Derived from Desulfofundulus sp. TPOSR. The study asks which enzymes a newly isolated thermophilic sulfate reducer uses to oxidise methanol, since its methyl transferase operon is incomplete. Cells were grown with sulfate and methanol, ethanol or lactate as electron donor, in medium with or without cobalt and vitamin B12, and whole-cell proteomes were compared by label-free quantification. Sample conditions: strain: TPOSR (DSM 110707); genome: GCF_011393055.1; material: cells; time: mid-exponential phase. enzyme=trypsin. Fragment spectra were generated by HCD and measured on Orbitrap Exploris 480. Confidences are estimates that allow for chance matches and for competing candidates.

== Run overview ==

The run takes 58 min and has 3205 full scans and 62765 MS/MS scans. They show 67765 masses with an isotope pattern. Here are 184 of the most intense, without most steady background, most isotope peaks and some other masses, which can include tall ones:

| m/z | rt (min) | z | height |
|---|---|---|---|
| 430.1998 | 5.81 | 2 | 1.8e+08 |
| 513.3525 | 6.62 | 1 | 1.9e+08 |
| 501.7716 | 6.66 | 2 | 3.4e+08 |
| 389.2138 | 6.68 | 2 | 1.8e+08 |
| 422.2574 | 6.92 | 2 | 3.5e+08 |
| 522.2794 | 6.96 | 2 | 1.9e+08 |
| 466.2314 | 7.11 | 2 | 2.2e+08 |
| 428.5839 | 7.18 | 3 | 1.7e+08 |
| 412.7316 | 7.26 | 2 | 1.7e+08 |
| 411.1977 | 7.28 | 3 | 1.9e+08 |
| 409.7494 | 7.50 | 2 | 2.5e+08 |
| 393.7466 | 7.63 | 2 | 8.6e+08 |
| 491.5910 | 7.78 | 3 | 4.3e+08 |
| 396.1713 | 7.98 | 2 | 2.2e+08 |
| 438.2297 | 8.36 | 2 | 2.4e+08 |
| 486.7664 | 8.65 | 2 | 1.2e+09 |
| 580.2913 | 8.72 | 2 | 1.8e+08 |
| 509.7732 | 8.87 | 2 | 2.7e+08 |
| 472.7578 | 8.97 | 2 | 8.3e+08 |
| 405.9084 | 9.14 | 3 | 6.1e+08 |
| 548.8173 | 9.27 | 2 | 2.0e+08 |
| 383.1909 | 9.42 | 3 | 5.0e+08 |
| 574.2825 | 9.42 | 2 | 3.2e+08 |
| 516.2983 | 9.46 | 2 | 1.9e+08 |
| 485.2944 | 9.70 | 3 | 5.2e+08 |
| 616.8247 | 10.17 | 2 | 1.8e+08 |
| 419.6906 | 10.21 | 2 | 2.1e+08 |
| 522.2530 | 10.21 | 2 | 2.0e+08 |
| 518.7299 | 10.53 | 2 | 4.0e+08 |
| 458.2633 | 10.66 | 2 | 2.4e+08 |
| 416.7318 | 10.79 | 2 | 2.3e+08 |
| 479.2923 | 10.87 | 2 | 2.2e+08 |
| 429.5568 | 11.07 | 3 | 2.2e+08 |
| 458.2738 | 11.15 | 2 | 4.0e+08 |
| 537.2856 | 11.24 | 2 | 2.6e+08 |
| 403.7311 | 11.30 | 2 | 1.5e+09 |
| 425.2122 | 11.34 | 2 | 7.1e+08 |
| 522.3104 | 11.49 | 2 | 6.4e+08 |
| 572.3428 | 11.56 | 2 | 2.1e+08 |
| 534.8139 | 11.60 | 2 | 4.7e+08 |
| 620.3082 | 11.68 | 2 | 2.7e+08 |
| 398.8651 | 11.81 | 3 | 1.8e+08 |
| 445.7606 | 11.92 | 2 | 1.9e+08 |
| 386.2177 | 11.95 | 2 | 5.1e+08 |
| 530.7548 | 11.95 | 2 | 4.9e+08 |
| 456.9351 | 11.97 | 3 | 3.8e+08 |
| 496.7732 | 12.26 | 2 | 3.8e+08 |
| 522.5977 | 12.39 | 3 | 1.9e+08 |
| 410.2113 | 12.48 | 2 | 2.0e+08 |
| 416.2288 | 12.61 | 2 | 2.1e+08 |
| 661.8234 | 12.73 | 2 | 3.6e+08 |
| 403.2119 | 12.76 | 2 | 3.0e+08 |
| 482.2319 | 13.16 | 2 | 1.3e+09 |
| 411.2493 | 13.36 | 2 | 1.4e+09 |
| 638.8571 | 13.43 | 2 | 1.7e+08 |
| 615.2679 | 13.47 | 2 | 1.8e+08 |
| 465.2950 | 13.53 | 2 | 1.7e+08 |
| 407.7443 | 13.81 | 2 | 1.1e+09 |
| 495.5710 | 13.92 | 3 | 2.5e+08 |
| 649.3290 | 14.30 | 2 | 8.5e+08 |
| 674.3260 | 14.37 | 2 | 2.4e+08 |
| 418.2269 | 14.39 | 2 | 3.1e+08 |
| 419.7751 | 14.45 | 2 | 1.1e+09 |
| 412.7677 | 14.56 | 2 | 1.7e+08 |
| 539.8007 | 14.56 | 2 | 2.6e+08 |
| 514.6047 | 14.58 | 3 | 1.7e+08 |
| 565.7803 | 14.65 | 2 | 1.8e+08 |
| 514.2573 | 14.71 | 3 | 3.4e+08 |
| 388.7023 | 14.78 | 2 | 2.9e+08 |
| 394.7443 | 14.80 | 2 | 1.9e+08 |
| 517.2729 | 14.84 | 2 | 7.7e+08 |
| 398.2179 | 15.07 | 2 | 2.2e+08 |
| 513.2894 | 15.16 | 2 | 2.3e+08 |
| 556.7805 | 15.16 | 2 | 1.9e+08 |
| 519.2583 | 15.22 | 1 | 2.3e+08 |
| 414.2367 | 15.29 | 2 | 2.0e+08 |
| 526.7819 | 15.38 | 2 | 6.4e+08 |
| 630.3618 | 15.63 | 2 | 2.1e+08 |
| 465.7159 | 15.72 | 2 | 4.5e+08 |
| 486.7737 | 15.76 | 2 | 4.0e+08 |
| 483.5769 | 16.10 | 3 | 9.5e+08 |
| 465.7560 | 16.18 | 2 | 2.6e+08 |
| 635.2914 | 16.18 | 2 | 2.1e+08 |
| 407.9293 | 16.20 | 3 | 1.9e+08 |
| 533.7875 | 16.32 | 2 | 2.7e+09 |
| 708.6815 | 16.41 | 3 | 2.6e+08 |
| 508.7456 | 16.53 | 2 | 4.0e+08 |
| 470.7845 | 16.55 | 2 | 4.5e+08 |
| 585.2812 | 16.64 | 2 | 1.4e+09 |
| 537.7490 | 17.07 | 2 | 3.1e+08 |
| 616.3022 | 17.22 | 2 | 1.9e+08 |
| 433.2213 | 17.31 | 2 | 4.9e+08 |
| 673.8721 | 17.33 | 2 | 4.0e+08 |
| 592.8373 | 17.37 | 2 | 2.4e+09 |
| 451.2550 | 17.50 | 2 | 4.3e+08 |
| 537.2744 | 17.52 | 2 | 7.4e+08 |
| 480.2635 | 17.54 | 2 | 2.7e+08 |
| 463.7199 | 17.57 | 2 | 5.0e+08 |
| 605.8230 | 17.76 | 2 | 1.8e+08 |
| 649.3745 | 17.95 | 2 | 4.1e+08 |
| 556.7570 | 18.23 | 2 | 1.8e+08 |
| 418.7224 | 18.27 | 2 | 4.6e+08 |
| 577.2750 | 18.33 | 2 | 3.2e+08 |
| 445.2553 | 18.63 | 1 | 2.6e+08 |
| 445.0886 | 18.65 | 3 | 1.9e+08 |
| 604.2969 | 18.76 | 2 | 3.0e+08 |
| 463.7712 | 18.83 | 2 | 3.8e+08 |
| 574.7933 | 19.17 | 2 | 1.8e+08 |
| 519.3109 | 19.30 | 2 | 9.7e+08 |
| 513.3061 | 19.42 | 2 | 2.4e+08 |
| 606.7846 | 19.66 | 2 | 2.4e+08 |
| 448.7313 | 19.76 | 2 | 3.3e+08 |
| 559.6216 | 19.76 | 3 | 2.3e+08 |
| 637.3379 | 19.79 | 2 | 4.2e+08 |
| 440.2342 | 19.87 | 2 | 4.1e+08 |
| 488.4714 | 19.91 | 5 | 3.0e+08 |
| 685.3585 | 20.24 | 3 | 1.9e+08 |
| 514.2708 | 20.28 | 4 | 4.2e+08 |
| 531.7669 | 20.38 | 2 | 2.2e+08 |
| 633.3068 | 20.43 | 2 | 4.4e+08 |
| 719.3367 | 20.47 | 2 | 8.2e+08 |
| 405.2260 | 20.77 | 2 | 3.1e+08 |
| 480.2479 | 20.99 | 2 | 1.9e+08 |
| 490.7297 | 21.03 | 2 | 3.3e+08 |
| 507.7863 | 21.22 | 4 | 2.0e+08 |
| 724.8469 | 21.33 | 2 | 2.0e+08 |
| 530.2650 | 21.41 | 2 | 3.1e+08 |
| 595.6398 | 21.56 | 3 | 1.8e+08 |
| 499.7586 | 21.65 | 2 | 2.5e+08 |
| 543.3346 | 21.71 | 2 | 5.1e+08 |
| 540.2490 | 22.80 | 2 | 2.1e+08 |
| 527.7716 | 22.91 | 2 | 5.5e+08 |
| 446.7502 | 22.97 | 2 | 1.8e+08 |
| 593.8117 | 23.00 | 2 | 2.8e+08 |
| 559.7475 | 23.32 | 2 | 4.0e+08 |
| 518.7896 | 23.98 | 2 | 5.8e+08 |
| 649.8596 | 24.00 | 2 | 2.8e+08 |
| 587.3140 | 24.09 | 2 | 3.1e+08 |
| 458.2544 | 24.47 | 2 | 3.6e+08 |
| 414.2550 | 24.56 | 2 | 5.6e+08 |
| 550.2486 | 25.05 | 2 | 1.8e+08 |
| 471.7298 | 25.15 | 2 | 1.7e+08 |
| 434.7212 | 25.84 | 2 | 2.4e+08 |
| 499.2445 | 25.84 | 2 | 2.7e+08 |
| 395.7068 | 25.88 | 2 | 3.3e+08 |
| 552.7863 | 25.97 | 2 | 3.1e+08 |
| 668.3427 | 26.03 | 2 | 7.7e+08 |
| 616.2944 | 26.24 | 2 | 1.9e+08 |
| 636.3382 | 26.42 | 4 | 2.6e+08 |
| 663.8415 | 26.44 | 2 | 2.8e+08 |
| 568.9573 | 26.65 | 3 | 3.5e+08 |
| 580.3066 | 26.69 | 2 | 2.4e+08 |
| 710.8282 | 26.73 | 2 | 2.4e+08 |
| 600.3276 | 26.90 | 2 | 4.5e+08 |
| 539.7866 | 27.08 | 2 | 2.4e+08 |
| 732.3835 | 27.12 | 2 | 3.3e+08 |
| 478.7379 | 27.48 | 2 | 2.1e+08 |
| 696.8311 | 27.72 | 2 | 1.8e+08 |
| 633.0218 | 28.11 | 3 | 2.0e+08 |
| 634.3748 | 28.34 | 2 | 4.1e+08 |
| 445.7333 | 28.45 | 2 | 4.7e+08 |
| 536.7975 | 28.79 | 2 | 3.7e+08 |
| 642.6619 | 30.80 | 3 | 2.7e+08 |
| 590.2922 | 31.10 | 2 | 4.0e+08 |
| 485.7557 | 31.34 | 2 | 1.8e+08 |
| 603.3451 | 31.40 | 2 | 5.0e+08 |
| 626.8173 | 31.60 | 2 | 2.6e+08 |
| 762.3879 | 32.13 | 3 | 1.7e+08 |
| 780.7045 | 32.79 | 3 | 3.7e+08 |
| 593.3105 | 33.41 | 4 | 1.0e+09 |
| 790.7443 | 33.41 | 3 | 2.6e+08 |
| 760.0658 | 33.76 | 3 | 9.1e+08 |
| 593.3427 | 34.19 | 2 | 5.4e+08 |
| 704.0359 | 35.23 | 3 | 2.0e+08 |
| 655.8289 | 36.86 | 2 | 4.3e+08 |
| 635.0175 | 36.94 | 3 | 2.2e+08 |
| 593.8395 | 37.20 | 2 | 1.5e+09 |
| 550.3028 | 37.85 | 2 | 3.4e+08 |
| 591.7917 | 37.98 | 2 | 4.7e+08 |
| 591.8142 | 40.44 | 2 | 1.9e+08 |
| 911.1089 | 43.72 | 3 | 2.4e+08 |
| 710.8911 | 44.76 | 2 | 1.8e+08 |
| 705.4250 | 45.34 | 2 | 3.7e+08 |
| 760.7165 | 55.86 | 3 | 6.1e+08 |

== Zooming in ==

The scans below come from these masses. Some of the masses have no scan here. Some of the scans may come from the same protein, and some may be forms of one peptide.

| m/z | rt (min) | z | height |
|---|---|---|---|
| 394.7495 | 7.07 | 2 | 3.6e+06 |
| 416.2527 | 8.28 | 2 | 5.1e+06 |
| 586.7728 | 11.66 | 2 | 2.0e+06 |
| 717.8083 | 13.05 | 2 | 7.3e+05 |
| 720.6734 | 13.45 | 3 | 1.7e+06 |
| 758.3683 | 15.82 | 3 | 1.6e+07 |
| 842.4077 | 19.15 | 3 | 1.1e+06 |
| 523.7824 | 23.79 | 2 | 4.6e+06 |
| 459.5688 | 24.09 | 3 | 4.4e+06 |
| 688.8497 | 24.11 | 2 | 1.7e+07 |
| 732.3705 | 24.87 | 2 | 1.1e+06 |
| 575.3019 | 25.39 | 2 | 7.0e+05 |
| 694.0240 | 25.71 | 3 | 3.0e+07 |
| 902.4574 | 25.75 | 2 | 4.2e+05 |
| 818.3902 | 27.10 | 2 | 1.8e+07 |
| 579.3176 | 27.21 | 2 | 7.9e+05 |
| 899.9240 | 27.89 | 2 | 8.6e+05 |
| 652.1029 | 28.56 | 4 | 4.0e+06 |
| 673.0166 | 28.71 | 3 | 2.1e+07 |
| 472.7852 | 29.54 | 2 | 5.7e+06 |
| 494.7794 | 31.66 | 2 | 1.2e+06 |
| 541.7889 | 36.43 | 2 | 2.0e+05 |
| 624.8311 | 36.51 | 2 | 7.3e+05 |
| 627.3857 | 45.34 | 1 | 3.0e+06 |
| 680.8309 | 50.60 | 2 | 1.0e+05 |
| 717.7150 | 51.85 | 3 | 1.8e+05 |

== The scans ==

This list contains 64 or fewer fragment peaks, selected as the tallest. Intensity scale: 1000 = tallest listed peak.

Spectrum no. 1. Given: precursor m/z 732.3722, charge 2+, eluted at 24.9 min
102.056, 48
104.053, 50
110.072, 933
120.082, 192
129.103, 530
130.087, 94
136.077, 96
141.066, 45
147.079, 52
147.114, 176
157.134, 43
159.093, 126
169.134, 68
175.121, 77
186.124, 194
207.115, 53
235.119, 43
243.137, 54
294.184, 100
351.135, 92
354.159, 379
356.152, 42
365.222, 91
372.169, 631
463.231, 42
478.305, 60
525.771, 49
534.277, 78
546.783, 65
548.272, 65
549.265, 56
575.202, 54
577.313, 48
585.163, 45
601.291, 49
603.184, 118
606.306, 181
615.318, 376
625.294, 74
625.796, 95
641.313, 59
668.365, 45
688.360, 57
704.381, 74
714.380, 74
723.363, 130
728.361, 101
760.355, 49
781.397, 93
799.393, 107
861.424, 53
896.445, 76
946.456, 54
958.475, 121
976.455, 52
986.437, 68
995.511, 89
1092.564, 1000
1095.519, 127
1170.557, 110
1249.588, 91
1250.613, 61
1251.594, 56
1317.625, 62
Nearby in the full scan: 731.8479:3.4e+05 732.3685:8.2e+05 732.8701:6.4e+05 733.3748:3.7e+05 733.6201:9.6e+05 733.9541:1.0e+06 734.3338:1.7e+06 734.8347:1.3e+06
Assignment: SFHPVDSSELAFK (0.90)
Peak annotations:
imm E	102.056
imm H	110.072
imm F	120.082
y1-H2O	129.103
y1-NH3	130.087
y1	147.114
a2	207.115
int. HP	235.119
int. EL	243.137
y2	294.184
b3-H2O	354.159
y3	365.222
b3	372.169
y4	478.305
y10^2	546.783
y11-H2O^2	606.306
y11^2	615.318
precursor-H2O^2	723.363
y8	896.445
b9	986.437
y9	995.511
y10	1092.564
b11	1170.557
b12	1317.625

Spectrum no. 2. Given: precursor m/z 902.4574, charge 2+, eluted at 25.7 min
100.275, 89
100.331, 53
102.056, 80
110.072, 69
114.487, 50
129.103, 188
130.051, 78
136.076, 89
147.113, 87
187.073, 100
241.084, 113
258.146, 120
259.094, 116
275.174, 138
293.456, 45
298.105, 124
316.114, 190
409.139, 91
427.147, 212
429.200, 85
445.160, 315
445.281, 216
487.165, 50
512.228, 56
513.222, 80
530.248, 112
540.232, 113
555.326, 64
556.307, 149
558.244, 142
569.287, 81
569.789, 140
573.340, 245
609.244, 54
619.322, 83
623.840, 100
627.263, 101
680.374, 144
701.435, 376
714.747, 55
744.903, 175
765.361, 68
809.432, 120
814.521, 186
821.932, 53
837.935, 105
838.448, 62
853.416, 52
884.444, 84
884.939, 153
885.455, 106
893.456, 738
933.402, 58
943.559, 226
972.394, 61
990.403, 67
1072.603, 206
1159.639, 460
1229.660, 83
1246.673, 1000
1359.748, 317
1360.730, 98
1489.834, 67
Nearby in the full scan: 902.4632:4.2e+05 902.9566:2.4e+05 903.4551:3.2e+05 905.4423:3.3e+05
Assignment: EGEELSSEEIKQGLQK (0.99)
Peak annotations:
a1	102.056
y1-H2O	129.103
y1	147.113
b2	187.073
int. EE-H2O	241.084
y2-NH3	258.146
int. EE	259.094
y2	275.174
b3-H2O	298.105
b3	316.114
b4-H2O	427.147
int. GEEL	429.200
b4	445.160
y4	445.281
a5	530.248
b5-H2O	540.232
y5-NH3	556.307
b5	558.244
y5	573.340
y11^2	623.840
b6-H2O	627.263
y12^2	680.374
y6	701.435
y13^2	744.903
y14^2	809.432
y7	814.521
y15^2	837.935
precursor-H2O^2	893.456
y8	943.559
b9-H2O	972.394
b9	990.403
y9	1072.603
y10	1159.639
y11-NH3	1229.660
y11	1246.673
y12	1359.748

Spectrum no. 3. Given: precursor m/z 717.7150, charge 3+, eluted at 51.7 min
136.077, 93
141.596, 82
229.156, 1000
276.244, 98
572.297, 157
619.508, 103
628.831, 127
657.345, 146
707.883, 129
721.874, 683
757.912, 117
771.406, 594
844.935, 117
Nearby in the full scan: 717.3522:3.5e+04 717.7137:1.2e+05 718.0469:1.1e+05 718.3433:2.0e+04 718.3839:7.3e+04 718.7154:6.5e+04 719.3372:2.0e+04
Assignment: IIDAHVLEHDLGEVFYAPL (0.90)
Peak annotations:
imm Y	136.077
y2	229.156
b10^2	572.297
b11^2	628.831
b12^2	657.345
b13^2	721.874
b14^2	771.406
b15^2	844.935

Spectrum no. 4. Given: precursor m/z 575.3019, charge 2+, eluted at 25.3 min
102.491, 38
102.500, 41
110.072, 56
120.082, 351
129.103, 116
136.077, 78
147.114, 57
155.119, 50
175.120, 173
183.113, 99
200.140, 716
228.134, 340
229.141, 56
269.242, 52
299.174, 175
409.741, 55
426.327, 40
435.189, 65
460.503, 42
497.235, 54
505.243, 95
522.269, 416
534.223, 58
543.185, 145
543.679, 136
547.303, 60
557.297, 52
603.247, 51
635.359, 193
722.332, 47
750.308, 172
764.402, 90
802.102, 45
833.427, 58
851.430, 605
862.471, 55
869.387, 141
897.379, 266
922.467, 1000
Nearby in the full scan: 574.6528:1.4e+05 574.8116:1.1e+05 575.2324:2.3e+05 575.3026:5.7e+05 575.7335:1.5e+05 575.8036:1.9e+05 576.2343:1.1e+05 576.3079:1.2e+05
Assignment: NLASEIPSYR (0.99)
Peak annotations:
imm Y	136.077
y1	175.120
a2	200.140
b2	228.134
b3	299.174
b5-H2O	497.235
y4-NH3	505.243
y4	522.269
y5	635.359
y6	764.402
y7-H2O	833.427
y7	851.430
y8	922.467

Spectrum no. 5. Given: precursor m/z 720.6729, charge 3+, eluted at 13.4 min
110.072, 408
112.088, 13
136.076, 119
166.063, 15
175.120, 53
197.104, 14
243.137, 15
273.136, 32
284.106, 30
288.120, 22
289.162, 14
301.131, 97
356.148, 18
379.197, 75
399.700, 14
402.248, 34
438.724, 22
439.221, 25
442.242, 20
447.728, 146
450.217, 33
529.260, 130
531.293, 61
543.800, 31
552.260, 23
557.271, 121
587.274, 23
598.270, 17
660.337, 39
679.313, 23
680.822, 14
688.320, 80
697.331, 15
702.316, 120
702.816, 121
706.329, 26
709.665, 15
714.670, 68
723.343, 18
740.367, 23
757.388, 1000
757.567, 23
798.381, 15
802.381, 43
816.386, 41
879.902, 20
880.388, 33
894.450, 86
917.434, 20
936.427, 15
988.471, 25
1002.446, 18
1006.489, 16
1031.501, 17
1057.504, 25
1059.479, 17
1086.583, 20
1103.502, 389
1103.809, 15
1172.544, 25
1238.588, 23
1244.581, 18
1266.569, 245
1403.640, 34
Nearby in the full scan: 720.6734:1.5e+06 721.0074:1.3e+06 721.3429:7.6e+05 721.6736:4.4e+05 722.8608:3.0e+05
Assignment: GRVEDGTTTADYHPEEINR (0.99)
Peak annotations:
imm H	110.072
imm R-NH3	112.088
imm Y	136.076
y1	175.120
b2-NH3	197.104
int. EI	243.137
int. YH-CO	273.136
int. TAD	288.120
y2	289.162
int. YH	301.131
int. PEE	356.148
y6^2	379.197
b8-H2O^2	399.700
y3	402.248
y7-H2O^2	438.724
y7-NH3^2	439.221
b4	442.242
y7^2	447.728
b9-H2O^2	450.217
y8^2	529.260
y4	531.293
b11^2	552.260
b5	557.271
y5	660.337
b7-H2O	697.331
b13^2	702.316
b13^2+i	702.816
precursor-H2O^3	714.670
y12^2	723.343
y6-NH3	740.367
y6	757.388
b8-H2O	798.381
y14^2	802.381
b8	816.386
b16^2	879.902
y7	894.450
b9	917.434
b17^2	936.427
b10	988.471
y8	1057.504
b11	1103.502
y9	1172.544
b12	1266.569
b13	1403.640

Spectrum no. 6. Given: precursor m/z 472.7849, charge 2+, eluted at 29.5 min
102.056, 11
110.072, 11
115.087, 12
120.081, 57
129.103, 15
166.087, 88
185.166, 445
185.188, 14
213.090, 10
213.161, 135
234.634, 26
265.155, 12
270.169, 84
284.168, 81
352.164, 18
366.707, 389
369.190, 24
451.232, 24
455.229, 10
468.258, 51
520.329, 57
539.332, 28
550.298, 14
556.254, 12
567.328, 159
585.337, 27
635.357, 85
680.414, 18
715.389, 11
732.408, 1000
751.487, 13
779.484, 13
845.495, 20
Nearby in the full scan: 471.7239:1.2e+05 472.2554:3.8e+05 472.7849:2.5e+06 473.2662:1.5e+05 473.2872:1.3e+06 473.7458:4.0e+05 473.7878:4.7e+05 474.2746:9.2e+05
Assignment: VLPDRVVF (0.99)
Peak annotations:
imm F	120.081
y1	166.087
a2	185.166
int. PD	213.090
b2	213.161
y2	265.155
y6^2	366.707
int. PDR	369.190
int. PDRV	468.258
y4	520.329
int. PDRVV	567.328
y5	635.357
b6	680.414
y6-NH3	715.389
y6	732.408
a7	751.487
b7	779.484
y7	845.495

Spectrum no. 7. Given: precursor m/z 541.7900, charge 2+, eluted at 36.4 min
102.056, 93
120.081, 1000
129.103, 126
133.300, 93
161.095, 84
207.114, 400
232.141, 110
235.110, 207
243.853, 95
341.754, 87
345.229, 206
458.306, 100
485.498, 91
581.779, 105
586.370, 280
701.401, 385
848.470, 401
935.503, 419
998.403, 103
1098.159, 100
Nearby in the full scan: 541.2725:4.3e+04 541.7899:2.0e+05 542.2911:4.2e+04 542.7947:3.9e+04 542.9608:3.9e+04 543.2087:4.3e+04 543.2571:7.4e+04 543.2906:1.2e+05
Assignment: FSFDQIIGR (0.99)
Peak annotations:
imm F	120.081
a2	207.114
y2	232.141
b2	235.110
y3	345.229
y4	458.306
y5	586.370
y6	701.401
y7	848.470
y8	935.503

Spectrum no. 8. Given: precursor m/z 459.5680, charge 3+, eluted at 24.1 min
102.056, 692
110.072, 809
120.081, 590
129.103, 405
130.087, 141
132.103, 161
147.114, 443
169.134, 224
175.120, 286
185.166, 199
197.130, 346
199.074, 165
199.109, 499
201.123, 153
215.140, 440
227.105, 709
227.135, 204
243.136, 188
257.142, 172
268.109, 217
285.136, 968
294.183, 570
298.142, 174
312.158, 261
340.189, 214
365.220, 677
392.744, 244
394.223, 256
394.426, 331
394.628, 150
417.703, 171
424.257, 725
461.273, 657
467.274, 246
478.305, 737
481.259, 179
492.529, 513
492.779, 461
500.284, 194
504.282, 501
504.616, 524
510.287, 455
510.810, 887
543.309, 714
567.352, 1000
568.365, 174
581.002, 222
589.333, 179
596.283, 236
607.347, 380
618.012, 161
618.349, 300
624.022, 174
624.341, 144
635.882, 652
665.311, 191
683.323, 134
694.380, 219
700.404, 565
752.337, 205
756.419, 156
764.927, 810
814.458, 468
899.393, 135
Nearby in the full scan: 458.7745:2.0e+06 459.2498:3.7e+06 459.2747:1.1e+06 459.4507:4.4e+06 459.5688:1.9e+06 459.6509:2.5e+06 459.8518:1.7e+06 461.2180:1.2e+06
Compared with scan 1, this peptide measures about 87.05 Da lighter. Recurring here: that scan's y1, y2, y3 and y4. Moved by the same mass: scan 1's b9 to 899.393 (b8 here).
Assignment: FHPVDSSELAFK (0.99)
Peak annotations:
imm E	102.056
imm H	110.072
imm F	120.081
y1-H2O	129.103
y1-NH3	130.087
y1	147.114
a2	257.142
b2	285.136
y2	294.183
int. PVD	312.158
y3	365.220
y4	478.305
b4	481.259
y5-H2O	589.333
b5	596.283
y5	607.347
b6-H2O	665.311
b6	683.323
y6	694.380
b7-H2O	752.337
b8	899.393

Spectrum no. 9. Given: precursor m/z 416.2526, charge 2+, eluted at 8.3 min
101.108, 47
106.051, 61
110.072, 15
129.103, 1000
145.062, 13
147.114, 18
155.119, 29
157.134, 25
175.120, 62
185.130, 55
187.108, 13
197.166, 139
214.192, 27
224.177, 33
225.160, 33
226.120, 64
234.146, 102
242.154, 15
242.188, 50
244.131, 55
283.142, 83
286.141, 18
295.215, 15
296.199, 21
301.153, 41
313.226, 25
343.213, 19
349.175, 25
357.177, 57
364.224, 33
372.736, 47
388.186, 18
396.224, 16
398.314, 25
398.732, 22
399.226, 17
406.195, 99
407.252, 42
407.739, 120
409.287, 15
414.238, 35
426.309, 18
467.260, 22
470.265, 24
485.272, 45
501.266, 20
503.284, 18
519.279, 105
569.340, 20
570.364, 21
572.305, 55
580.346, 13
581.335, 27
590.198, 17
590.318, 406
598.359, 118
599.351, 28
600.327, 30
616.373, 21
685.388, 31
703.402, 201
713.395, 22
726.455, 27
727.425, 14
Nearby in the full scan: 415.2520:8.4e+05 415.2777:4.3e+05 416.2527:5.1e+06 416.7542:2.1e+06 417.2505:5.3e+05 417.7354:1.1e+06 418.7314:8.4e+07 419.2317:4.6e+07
Assignment: KLGDALSK (0.99)
Peak annotations:
a1	101.108
y1-H2O	129.103
y1	147.114
a2	214.192
b2-H2O	224.177
b2-NH3	225.160
y2	234.146
b2	242.188
int. LGD	286.141
int. LGDA	357.177
b4-H2O	396.224
precursor-NH3^2	407.739
b4	414.238
b5-H2O	467.260
b5	485.272
a6	570.364
y6-H2O	572.305
b6-H2O	580.346
b6-NH3	581.335
y6	590.318
b6	598.359
b7	685.388
y7	703.402

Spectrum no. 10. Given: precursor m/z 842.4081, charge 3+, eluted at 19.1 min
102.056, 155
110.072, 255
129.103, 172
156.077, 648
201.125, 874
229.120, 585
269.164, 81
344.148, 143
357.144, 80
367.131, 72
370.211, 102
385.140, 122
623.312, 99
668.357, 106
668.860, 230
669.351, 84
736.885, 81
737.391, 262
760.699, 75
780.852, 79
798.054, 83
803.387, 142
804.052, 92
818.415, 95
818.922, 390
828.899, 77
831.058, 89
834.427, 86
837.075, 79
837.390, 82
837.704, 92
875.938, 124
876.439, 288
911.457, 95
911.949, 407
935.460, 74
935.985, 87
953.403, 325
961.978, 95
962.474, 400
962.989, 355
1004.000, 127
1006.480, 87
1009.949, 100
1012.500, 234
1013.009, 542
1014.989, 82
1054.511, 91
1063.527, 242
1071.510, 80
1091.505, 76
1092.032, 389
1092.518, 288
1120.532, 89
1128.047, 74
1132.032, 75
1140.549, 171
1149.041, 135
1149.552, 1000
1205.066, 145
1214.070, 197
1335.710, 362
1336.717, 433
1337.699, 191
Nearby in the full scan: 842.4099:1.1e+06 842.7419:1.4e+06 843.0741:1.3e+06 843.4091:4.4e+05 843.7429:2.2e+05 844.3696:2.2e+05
Assignment: VEDGTTTADYHPEEINRQVTIH (0.99)
Peak annotations:
imm E	102.056
imm H	110.072
y1	156.077
a2	201.125
b2	229.120
y2	269.164
b3	344.148
y3	370.211
y11^2	668.357
y12^2	736.885
y13^2	818.415
y14^2	875.938
y15^2	911.457
y16^2	961.978
y17-NH3^2	1004.000
y17^2	1012.500
y17^2+i	1013.009
y18-NH3^2	1054.511
b20-NH3^2	1120.532
y20-NH3^2	1140.549
y20^2	1149.041
y21-NH3^2	1205.066
y11	1335.710
y11+i	1336.717

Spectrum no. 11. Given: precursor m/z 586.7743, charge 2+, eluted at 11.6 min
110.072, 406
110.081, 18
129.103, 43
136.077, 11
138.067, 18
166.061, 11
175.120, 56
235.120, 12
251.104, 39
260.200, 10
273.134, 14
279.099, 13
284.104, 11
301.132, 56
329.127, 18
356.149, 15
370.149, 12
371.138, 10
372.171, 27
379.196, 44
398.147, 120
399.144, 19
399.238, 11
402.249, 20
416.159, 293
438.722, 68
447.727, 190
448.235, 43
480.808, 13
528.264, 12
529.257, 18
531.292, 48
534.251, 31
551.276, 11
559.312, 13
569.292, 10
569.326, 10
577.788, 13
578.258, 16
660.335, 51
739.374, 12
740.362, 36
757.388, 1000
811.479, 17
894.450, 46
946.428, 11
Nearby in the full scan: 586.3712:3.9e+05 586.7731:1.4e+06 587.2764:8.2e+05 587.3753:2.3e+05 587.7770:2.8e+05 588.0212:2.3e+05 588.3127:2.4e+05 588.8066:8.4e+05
Relative to scan 5, this peptide measures about 987.46 Da lighter. The peaks in common include that scan's y3, y4, y5, y6, y6^2, y7, y7^2 and y8^2. Shifted by that mass: that scan's b12 to 279.099 (b2 here).
Assignment: DYHPEEINR (0.99)
Peak annotations:
imm H	110.072
imm Y	136.077
y1	175.120
int. HP	235.120
a2	251.104
int. YH-CO	273.134
b2	279.099
int. YH	301.132
int. PEE	356.149
y6^2	379.196
b3-H2O	398.147
y3	402.249
b3	416.159
y7-H2O^2	438.722
y7^2	447.727
y8^2	529.257
y4	531.292
precursor-NH3^2	578.258
y5	660.335
y6-H2O	739.374
y6-NH3	740.362
y6	757.388
y7	894.450

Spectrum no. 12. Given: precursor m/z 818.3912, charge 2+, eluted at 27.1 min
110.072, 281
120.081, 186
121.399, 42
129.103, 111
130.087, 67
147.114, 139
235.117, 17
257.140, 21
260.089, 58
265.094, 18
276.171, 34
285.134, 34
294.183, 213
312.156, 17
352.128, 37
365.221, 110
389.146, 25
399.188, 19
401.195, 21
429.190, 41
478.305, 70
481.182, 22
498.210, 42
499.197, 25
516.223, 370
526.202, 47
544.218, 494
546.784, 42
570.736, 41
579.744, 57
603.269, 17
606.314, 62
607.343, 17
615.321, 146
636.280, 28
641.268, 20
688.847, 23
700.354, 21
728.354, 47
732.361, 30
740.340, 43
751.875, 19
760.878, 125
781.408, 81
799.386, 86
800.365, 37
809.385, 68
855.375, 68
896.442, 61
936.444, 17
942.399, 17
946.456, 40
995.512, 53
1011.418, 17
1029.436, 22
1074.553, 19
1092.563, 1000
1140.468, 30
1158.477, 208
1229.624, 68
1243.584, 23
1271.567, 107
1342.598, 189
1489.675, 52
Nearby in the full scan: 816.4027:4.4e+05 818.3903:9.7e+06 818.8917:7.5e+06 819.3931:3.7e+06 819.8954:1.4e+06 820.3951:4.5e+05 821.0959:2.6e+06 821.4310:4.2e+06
Relative to scan 1, this peptide measures about 172.04 Da heavier. Recurring here: that scan's y2, y3, y4, y8, y9, y10, y10^2 and y11^2. Shifted by that mass: that scan's b3 to 544.218 (b5 here), b9 to 1158.477 (b11 here), b11 to 1342.598 (b13 here), b12 to 1489.675 (b14 here).
Assignment: DGSFHPVDSSELAFK (0.99)
Peak annotations:
imm H	110.072
imm F	120.081
y1-H2O	129.103
y1-NH3	130.087
y1	147.114
int. FH-CO	257.140
b3	260.089
y2-H2O	276.171
int. FH	285.134
y2	294.183
int. PVD	312.156
y3	365.221
b4-H2O	389.146
int. PVDS	399.188
int. GSFH	429.190
y4	478.305
a5	516.223
b5-H2O	526.202
b5	544.218
y10^2	546.784
b11-H2O^2	570.736
b11^2	579.744
y11-H2O^2	606.314
y5	607.343
y11^2	615.321
b12^2	636.280
b6	641.268
y12^2	688.847
y13^2	732.361
b7	740.340
y14-H2O^2	751.875
y14^2	760.878
y7	781.408
precursor-H2O^2	809.385
b8	855.375
y8	896.442
b9	942.399
y9	995.512
b10-H2O	1011.418
b10	1029.436
y10-H2O	1074.553
y10	1092.563
b11-H2O	1140.468
b11	1158.477
y11	1229.624
b12	1271.567
b13	1342.598
b14	1489.675

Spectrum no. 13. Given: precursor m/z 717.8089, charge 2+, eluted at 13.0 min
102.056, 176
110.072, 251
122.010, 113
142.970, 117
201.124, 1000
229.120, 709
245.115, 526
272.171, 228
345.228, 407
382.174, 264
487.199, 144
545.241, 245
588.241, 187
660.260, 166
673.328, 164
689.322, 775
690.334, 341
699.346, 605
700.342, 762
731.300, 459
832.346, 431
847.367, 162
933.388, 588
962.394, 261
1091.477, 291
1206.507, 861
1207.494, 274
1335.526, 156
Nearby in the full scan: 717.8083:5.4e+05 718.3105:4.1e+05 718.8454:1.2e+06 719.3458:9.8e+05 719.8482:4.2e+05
Assignment: VEDGTTTADYHPE (0.99)
Peak annotations:
imm E	102.056
imm H	110.072
a2	201.124
b2	229.120
y2	245.115
y3	382.174
int. ADYH	487.199
y4	545.241
y5	660.260
y6	731.300
y7	832.346
y8	933.388
y10	1091.477
y11	1206.507
y12	1335.526

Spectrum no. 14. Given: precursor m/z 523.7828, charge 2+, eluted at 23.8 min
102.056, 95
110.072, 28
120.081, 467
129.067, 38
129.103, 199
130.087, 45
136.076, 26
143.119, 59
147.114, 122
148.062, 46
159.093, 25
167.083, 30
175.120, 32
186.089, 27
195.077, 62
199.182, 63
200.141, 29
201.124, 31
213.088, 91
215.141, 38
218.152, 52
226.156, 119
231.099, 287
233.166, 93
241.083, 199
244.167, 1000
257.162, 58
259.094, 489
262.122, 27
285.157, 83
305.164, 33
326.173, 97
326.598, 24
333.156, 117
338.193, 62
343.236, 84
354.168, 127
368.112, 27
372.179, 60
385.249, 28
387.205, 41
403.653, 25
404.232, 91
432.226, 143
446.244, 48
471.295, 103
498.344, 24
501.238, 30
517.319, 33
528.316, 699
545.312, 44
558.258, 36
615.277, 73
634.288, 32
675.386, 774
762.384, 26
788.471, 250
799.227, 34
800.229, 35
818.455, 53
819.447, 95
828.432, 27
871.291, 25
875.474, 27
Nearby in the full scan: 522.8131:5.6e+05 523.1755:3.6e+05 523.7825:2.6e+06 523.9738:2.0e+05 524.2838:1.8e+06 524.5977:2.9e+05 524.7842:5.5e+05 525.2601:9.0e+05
Assignment: EEIFGGAVPK (0.99)
Peak annotations:
a1	102.056
imm F	120.081
int. GA	129.067
y1-H2O	129.103
y1-NH3	130.087
y1	147.114
int. GGA	186.089
y2-H2O	226.156
a2	231.099
b2-H2O	241.083
y2	244.167
b2	259.094
int. FGG	262.122
int. GGAV	285.157
int. FGGA	333.156
y7^2	338.193
y3	343.236
b3-H2O	354.168
b3	372.179
y5	471.295
b4-H2O	501.238
y6	528.316
b5-H2O	558.258
b6-H2O	615.277
y7	675.386
y8	788.471

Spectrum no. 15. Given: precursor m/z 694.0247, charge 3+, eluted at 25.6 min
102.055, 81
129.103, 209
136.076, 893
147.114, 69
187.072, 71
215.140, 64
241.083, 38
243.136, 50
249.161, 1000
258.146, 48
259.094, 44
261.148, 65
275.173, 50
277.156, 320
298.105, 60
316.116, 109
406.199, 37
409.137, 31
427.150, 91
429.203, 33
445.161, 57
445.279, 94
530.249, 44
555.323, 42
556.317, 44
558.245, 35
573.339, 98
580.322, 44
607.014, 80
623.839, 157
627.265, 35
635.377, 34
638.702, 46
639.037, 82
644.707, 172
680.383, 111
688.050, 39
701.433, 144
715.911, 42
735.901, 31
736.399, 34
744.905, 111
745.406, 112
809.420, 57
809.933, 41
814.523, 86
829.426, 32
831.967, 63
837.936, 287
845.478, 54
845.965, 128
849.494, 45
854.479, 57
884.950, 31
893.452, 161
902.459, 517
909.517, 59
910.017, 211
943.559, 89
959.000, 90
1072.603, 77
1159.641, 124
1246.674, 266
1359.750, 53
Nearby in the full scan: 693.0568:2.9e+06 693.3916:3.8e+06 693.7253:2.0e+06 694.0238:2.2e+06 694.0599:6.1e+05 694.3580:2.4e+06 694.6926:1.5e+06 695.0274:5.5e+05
Relative to scan 2, the neutral mass is about 276.15 Da heavier. The peaks in common include scan 2's y10, y11, y11^2, y12, y12^2, y13^2, y14^2 and y15^2.
Assignment: YLEGEELSSEEIKQGLQK (0.99)
Peak annotations:
imm E	102.055
y1-H2O	129.103
imm Y	136.076
y1	147.114
int. EG	187.072
int. LE-CO	215.140
int. EE-H2O	241.083
int. LE	243.136
a2	249.161
y2-NH3	258.146
int. EE	259.094
y2	275.173
b2	277.156
int. EGE-H2O	298.105
int. EGE	316.116
b3	406.199
int. LEGE	429.203
int. EGEE	445.161
y4	445.279
y5-NH3	556.317
y5	573.339
y10^2	580.322
y11^2	623.839
y12^2	680.383
y6	701.433
y13-H2O^2	735.901
y13-H2O^2+i	736.399
y13^2	744.905
y13^2+i	745.406
y14^2	809.420
y7	814.523
y15-NH3^2	829.426
y15^2	837.936
y16-H2O^2	893.452
y16^2	902.459
y8	943.559
y17^2	959.000
y9	1072.603
y10	1159.641
y11	1246.674
y12	1359.750

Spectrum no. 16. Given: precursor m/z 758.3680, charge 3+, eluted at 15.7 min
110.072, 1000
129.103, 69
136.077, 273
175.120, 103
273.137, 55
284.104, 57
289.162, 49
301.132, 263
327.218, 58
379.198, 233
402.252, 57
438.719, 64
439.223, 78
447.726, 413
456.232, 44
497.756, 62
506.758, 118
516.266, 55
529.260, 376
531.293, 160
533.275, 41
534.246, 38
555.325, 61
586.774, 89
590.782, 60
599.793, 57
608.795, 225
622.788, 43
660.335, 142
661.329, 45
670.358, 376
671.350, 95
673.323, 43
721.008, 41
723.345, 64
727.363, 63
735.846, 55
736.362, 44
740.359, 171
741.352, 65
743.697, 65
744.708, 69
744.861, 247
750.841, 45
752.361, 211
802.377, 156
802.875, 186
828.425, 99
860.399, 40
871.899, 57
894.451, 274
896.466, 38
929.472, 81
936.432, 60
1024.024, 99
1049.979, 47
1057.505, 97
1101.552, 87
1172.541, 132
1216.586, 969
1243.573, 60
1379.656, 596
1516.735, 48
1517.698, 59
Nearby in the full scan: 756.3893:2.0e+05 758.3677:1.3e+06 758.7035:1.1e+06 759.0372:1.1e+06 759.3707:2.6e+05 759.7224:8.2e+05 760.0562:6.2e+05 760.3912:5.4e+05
Compared with scan 5, the neutral mass is about 113.09 Da heavier. Recurring here: scan 5's y6^2, y7, y7^2, y8, y8^2, y9, y12^2 and y14^2. Moved by the same mass: that scan's b4 to 555.325 (b5 here), b5 to 670.358 (b6 here), b8 to 929.472 (b9 here), b10 to 1101.552 (b11 here), b11 to 1216.586 (b12 here).
Assignment: LGRVEDGTTTADYHPEEINR (0.99)
Peak annotations:
imm H	110.072
imm Y	136.077
y1	175.120
int. YH-CO	273.137
y2	289.162
int. YH	301.132
b3	327.218
y6^2	379.198
y3	402.252
y7-H2O^2	438.719
y7-NH3^2	439.223
y7^2	447.726
b9-H2O^2	456.232
b10-H2O^2	506.758
y8^2	529.260
y4	531.293
b5	555.325
y9^2	586.774
b12-H2O^2	599.793
b12^2	608.795
y5	660.335
b6	670.358
y12^2	723.345
y6-NH3	740.359
precursor-H2O^3	752.361
y14^2	802.377
y14^2+i	802.875
b8	828.425
b16^2	871.899
y7	894.451
b9	929.472
b17^2	936.432
b19^2	1049.979
y8	1057.505
b11	1101.552
y9	1172.541
b12	1216.586
y10	1243.573
b13	1379.656
b14	1516.735

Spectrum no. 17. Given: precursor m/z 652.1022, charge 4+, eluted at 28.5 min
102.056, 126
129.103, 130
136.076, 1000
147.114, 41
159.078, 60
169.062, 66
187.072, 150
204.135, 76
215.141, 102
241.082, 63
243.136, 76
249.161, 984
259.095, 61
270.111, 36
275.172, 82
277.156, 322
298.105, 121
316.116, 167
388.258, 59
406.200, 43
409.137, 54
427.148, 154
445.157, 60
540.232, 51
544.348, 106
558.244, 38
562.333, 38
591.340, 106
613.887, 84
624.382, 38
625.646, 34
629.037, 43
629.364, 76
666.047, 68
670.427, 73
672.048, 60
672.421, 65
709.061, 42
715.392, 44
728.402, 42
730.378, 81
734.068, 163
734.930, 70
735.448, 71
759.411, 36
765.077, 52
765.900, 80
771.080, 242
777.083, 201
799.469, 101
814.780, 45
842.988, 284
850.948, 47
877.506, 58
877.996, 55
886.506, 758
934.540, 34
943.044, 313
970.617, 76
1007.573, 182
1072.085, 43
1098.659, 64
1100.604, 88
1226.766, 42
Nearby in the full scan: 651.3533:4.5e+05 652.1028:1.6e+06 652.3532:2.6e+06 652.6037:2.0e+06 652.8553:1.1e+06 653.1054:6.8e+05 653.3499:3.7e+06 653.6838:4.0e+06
Relative to scan 15, this peptide measures about 525.33 Da heavier. The peaks in common include scan 15's b2, b3 and y1. Moved by the same mass, divided by the ion's charge: that scan's y4 to 970.617 (y10 here), y5 to 1098.659 (y11 here), y6 to 1226.766 (y12 here), y10^2 to 842.988 (y16^2 here), y11^2 to 886.506 (y17^2 here).
Assignment: YLEGEELSSEEIKQGLQKGVIAGK (0.99)
Peak annotations:
imm E	102.056
y1-H2O	129.103
imm Y	136.076
y1	147.114
int. EG-CO	159.078
int. EG-H2O	169.062
int. EG	187.072
y2	204.135
int. LE-CO	215.141
int. EE-H2O	241.082
int. LE	243.136
a2	249.161
int. EE	259.095
y3	275.172
b2	277.156
int. EGE-H2O	298.105
int. EGE	316.116
y4	388.258
b3	406.200
int. EGEE	445.157
y6	544.348
y16^3	562.333
y17^3	591.340
y12^2	613.887
y18^3	629.037
y13^2	670.427
y19^3	672.048
y21^3	734.068
y22^3	777.083
y15^2	799.469
y23^3	814.780
y16^2	842.988
y17-H2O^2	877.506
y17-NH3^2	877.996
y17^2	886.506
y18-NH3^2	934.540
y18^2	943.044
y10	970.617
y19^2	1007.573
y20^2	1072.085
y11	1098.659
y21^2	1100.604
y12	1226.766

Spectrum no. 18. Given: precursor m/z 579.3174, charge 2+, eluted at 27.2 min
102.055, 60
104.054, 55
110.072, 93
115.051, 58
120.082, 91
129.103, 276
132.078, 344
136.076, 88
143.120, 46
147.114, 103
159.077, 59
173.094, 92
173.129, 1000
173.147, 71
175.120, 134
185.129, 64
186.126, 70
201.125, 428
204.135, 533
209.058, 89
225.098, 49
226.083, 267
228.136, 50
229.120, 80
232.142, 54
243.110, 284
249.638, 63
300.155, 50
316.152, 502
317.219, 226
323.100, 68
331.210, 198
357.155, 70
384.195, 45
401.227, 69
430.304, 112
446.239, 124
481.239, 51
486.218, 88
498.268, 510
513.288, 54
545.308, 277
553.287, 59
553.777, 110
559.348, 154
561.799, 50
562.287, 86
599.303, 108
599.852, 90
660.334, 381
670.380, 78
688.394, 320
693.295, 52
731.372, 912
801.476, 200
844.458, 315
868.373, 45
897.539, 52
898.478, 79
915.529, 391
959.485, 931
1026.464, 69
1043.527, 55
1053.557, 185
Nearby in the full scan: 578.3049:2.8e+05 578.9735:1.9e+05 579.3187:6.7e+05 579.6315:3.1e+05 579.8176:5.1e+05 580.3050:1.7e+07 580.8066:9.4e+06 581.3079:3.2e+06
Assignment: NQNLEELIGK (0.99)
Peak annotations:
imm E	102.055
y1-H2O	129.103
y1	147.114
y2-H2O	186.126
y2	204.135
b2-H2O	225.098
b2-NH3	226.083
b2	243.110
y3	317.219
b3	357.155
y4	430.304
y9-H2O^2	513.288
y5	559.348
y6-H2O	670.380
y6	688.394
y7	801.476
y8	915.529

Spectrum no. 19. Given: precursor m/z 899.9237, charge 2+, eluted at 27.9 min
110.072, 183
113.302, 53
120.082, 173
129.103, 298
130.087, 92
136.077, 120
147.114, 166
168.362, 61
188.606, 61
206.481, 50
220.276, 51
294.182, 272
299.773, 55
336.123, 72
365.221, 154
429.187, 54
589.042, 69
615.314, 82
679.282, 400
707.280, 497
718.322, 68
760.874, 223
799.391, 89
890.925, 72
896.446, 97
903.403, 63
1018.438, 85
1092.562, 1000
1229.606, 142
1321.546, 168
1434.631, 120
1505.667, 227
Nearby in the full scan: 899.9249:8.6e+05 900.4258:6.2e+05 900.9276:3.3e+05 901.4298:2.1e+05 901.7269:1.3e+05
Against scan 12, this peptide measures about 163.07 Da heavier. The peaks in common include that scan's y1, y2, y3, y8, y10, y11, y11^2 and y14^2. Shifted by that mass: scan 12's b5 to 707.280 (b6 here), b7 to 903.403 (b8 here), b8 to 1018.438 (b9 here), b11 to 1321.546 (b12 here), b12 to 1434.631 (b13 here).
Assignment: YDGSFHPVDSSELAFK (0.99)
Peak annotations:
imm H	110.072
imm F	120.082
y1-H2O	129.103
y1-NH3	130.087
imm Y	136.077
y1	147.114
y2	294.182
b3	336.123
y3	365.221
y11^2	615.314
b6	707.280
y14^2	760.874
precursor-H2O^2	890.925
y8	896.446
b8	903.403
b9	1018.438
y10	1092.562
y11	1229.606
b12	1321.546
b13	1434.631
b14	1505.667

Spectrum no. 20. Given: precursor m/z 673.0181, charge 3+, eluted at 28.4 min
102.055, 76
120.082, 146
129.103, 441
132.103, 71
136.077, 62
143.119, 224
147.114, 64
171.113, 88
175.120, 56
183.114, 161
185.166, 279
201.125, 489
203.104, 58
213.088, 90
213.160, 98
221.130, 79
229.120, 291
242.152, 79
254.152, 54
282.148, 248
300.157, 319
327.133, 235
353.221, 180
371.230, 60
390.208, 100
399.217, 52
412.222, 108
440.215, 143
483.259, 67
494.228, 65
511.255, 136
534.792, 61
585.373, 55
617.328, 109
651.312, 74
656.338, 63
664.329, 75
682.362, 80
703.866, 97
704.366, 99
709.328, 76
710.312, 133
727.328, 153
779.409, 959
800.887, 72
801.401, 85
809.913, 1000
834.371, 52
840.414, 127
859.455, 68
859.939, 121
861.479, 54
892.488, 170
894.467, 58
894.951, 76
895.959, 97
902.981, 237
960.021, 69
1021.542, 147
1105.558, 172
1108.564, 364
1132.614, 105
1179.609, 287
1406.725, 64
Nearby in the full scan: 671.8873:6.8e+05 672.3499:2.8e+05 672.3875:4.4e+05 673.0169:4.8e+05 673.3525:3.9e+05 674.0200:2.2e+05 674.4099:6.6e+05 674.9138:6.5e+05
Assignment: EVAVPDNLASEIPSYREK (0.99)
Peak annotations:
a1	102.055
y1-H2O	129.103
imm Y	136.077
int. VA-CO	143.119
y1	147.114
int. VA	171.113
a2	201.125
int. PD	213.088
b2	229.120
b3-H2O	282.148
b3	300.157
int. PDN	327.133
a4	371.230
y6^2	390.208
b4	399.217
int. PDNL	440.215
int. PDNLA	511.255
y5-H2O	664.329
y5	682.362
y12^2	703.866
y12^2+i	704.366
y6	779.409
y14-H2O^2	800.887
y14-NH3^2	801.401
y14^2	809.913
y15^2	859.455
y7	892.488
y16^2	894.951
y8	1021.542
y9	1108.564
y10	1179.609
y12	1406.725

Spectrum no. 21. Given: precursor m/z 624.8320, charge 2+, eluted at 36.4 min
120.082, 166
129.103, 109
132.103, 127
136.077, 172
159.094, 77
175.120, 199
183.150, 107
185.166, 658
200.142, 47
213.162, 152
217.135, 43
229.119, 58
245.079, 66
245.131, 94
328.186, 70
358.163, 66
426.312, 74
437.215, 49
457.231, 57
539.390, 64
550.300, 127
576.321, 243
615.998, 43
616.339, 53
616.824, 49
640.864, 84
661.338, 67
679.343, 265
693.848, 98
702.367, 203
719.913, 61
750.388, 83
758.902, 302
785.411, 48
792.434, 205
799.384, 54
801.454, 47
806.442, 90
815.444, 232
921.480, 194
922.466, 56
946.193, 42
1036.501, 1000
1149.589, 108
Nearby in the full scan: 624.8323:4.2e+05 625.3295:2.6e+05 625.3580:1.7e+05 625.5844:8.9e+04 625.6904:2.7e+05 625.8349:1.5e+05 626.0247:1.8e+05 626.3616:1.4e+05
Assignment: VIDELEIFDR (0.99)
Peak annotations:
imm F	120.082
y1	175.120
a2	185.166
b2	213.162
int. ID	229.119
int. DE	245.079
b3	328.186
int. IDE	358.163
y3	437.215
b4	457.231
y4	550.300
y5-H2O	661.338
y5	679.343
y6	792.434
y7	921.480
y8	1036.501
y9	1149.589

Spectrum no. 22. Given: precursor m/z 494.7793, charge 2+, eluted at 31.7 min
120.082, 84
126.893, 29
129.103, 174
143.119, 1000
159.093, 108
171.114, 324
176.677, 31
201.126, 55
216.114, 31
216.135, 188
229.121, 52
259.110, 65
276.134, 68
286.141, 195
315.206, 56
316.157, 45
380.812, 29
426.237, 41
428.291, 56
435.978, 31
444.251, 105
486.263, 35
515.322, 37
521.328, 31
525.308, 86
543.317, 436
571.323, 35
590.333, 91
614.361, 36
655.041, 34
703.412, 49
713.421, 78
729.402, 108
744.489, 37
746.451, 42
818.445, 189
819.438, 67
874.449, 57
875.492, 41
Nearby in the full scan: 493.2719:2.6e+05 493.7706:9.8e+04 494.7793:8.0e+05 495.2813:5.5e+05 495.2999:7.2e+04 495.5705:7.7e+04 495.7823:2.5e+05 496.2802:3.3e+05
Assignment: AVDLSKVWA (0.99)
Peak annotations:
a2	143.119
imm W	159.093
b2	171.114
int. LS	201.126
int. SK	216.135
int. DL	229.121
y2	276.134
b3	286.141
int. SKV	315.206
int. LSKV	428.291
int. DLSK	444.251
b5	486.263
y5	590.333
y6	703.412
b7	713.421
y7	818.445

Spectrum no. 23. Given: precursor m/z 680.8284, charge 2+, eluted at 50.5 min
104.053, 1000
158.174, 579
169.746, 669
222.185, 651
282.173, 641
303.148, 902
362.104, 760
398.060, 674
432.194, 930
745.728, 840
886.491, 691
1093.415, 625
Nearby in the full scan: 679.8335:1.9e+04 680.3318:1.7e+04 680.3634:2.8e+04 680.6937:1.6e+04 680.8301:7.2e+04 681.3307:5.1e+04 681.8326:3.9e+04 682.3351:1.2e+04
Assignment: MDDLELLVEHF (0.55)
Peak annotations:
imm M	104.053
y2	303.148
b3	362.104
y3	432.194

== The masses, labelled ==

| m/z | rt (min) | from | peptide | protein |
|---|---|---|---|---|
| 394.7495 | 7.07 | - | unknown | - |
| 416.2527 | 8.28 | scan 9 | KLGDALSK | Elongation factor G (A0A1M6DGA6) |
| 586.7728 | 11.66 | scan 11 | DYHPEEINR | Elongation factor G (A0A1M6DGA6) |
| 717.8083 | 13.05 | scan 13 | VEDGTTTADYHPE | Elongation factor G (A0A1M6DGA6) |
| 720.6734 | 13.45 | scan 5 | GRVEDGTTTADYHPEEINR | Elongation factor G (A0A1M6DGA6) |
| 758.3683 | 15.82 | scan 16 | LGRVEDGTTTADYHPEEINR | Elongation factor G (A0A1M6DGA6) |
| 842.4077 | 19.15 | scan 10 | VEDGTTTADYHPEEINRQVTIH | Elongation factor G (A0A1M6DGA6) |
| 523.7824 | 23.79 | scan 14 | EEIFGGAVPK | Elongation factor G (A0A1M6DGA6) |
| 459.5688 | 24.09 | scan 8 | FHPVDSSELAFK | Elongation factor G (A0A1M6DGA6) |
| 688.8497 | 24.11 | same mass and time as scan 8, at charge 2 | FHPVDSSELAFK | Elongation factor G (A0A1M6DGA6) |
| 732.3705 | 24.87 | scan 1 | SFHPVDSSELAFK | Elongation factor G (A0A1M6DGA6) |
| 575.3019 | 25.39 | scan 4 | NLASEIPSYR | Elongation factor G (A0A1M6DGA6) |
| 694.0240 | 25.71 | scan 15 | YLEGEELSSEEIKQGLQK | Elongation factor G (A0A1M6DGA6) |
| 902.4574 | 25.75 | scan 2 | EGEELSSEEIKQGLQK | Elongation factor G (A0A1M6DGA6) |
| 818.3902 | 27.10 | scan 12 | DGSFHPVDSSELAFK | Elongation factor G (A0A1M6DGA6) |
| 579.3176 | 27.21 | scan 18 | NQNLEELIGK | Transcriptional regulator containing PAS, AAA-type ATPase, and DNA-binding Fis domains (A0A1M6KYL2) |
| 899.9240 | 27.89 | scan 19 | YDGSFHPVDSSELAFK | Elongation factor G (A0A1M6DGA6) |
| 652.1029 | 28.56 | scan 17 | YLEGEELSSEEIKQGLQKGVIAGK | Elongation factor G (A0A1M6DGA6) |
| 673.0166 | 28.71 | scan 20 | EVAVPDNLASEIPSYREK | Elongation factor G (A0A1M6DGA6) |
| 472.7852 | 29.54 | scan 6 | VLPDRVVF | 2-oxoglutarate ferredoxin oxidoreductase subunit beta (A0A1M6I7J2) |
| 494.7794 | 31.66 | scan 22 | AVDLSKVWA | Endonuclease, Uma2 family (Restriction endonuclease fold) (A0A1M6C341) |
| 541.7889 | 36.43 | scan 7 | FSFDQIIGR | Transcriptional regulator containing PAS, AAA-type ATPase, and DNA-binding Fis domains (A0A1M6KYL2) |
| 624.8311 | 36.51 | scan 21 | VIDELEIFDR | 2-oxoglutarate ferredoxin oxidoreductase subunit beta (A0A1M6I7J2) |
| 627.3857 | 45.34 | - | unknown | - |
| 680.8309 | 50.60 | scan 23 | MDDLELLVEHF (uncertain) | Transcriptional regulator containing PAS, AAA-type ATPase, and DNA-binding Fis domains (A0A1M6KYL2), if the peptide is right |
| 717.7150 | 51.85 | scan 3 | IIDAHVLEHDLGEVFYAPL | Endonuclease, Uma2 family (Restriction endonuclease fold) (A0A1M6C341) |

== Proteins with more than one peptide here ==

- Scans 1, 2, 4, 5, 8, 9, 10, 11, 12, 13, 14, 15, 16, 17, 19 and 20: 16 peptides of Elongation factor G (SAMN02745219_00901, A0A1M6DGA6, Desulfofundulus thermosubterraneus). These scans cover residues 39-63, 192-209, 225-248, 398-405, 501-510 and 542-557 of its 673 residues.
- Scans 3 and 22: 2 peptides of Endonuclease, Uma2 family (Restriction endonuclease fold) (SAMN02745219_00578, A0A1M6C341, Desulfofundulus thermosubterraneus). These scans cover residues 55-73 and 179-187 of its 187 residues.
- Scans 6 and 21: 2 peptides of 2-oxoglutarate ferredoxin oxidoreductase subunit beta (SAMN02745219_02231, A0A1M6I7J2, Desulfofundulus thermosubterraneus). These scans cover residues 34-43 and 82-89 of its 248 residues.
- Scans 7 and 18: 2 peptides of Transcriptional regulator containing PAS, AAA-type ATPase, and DNA-binding Fis domains (SAMN02745219_03001, A0A1M6KYL2, Desulfofundulus thermosubterraneus). These scans cover residues 269-277 and 416-425 of its 584 residues. Scan 23 may belong here too.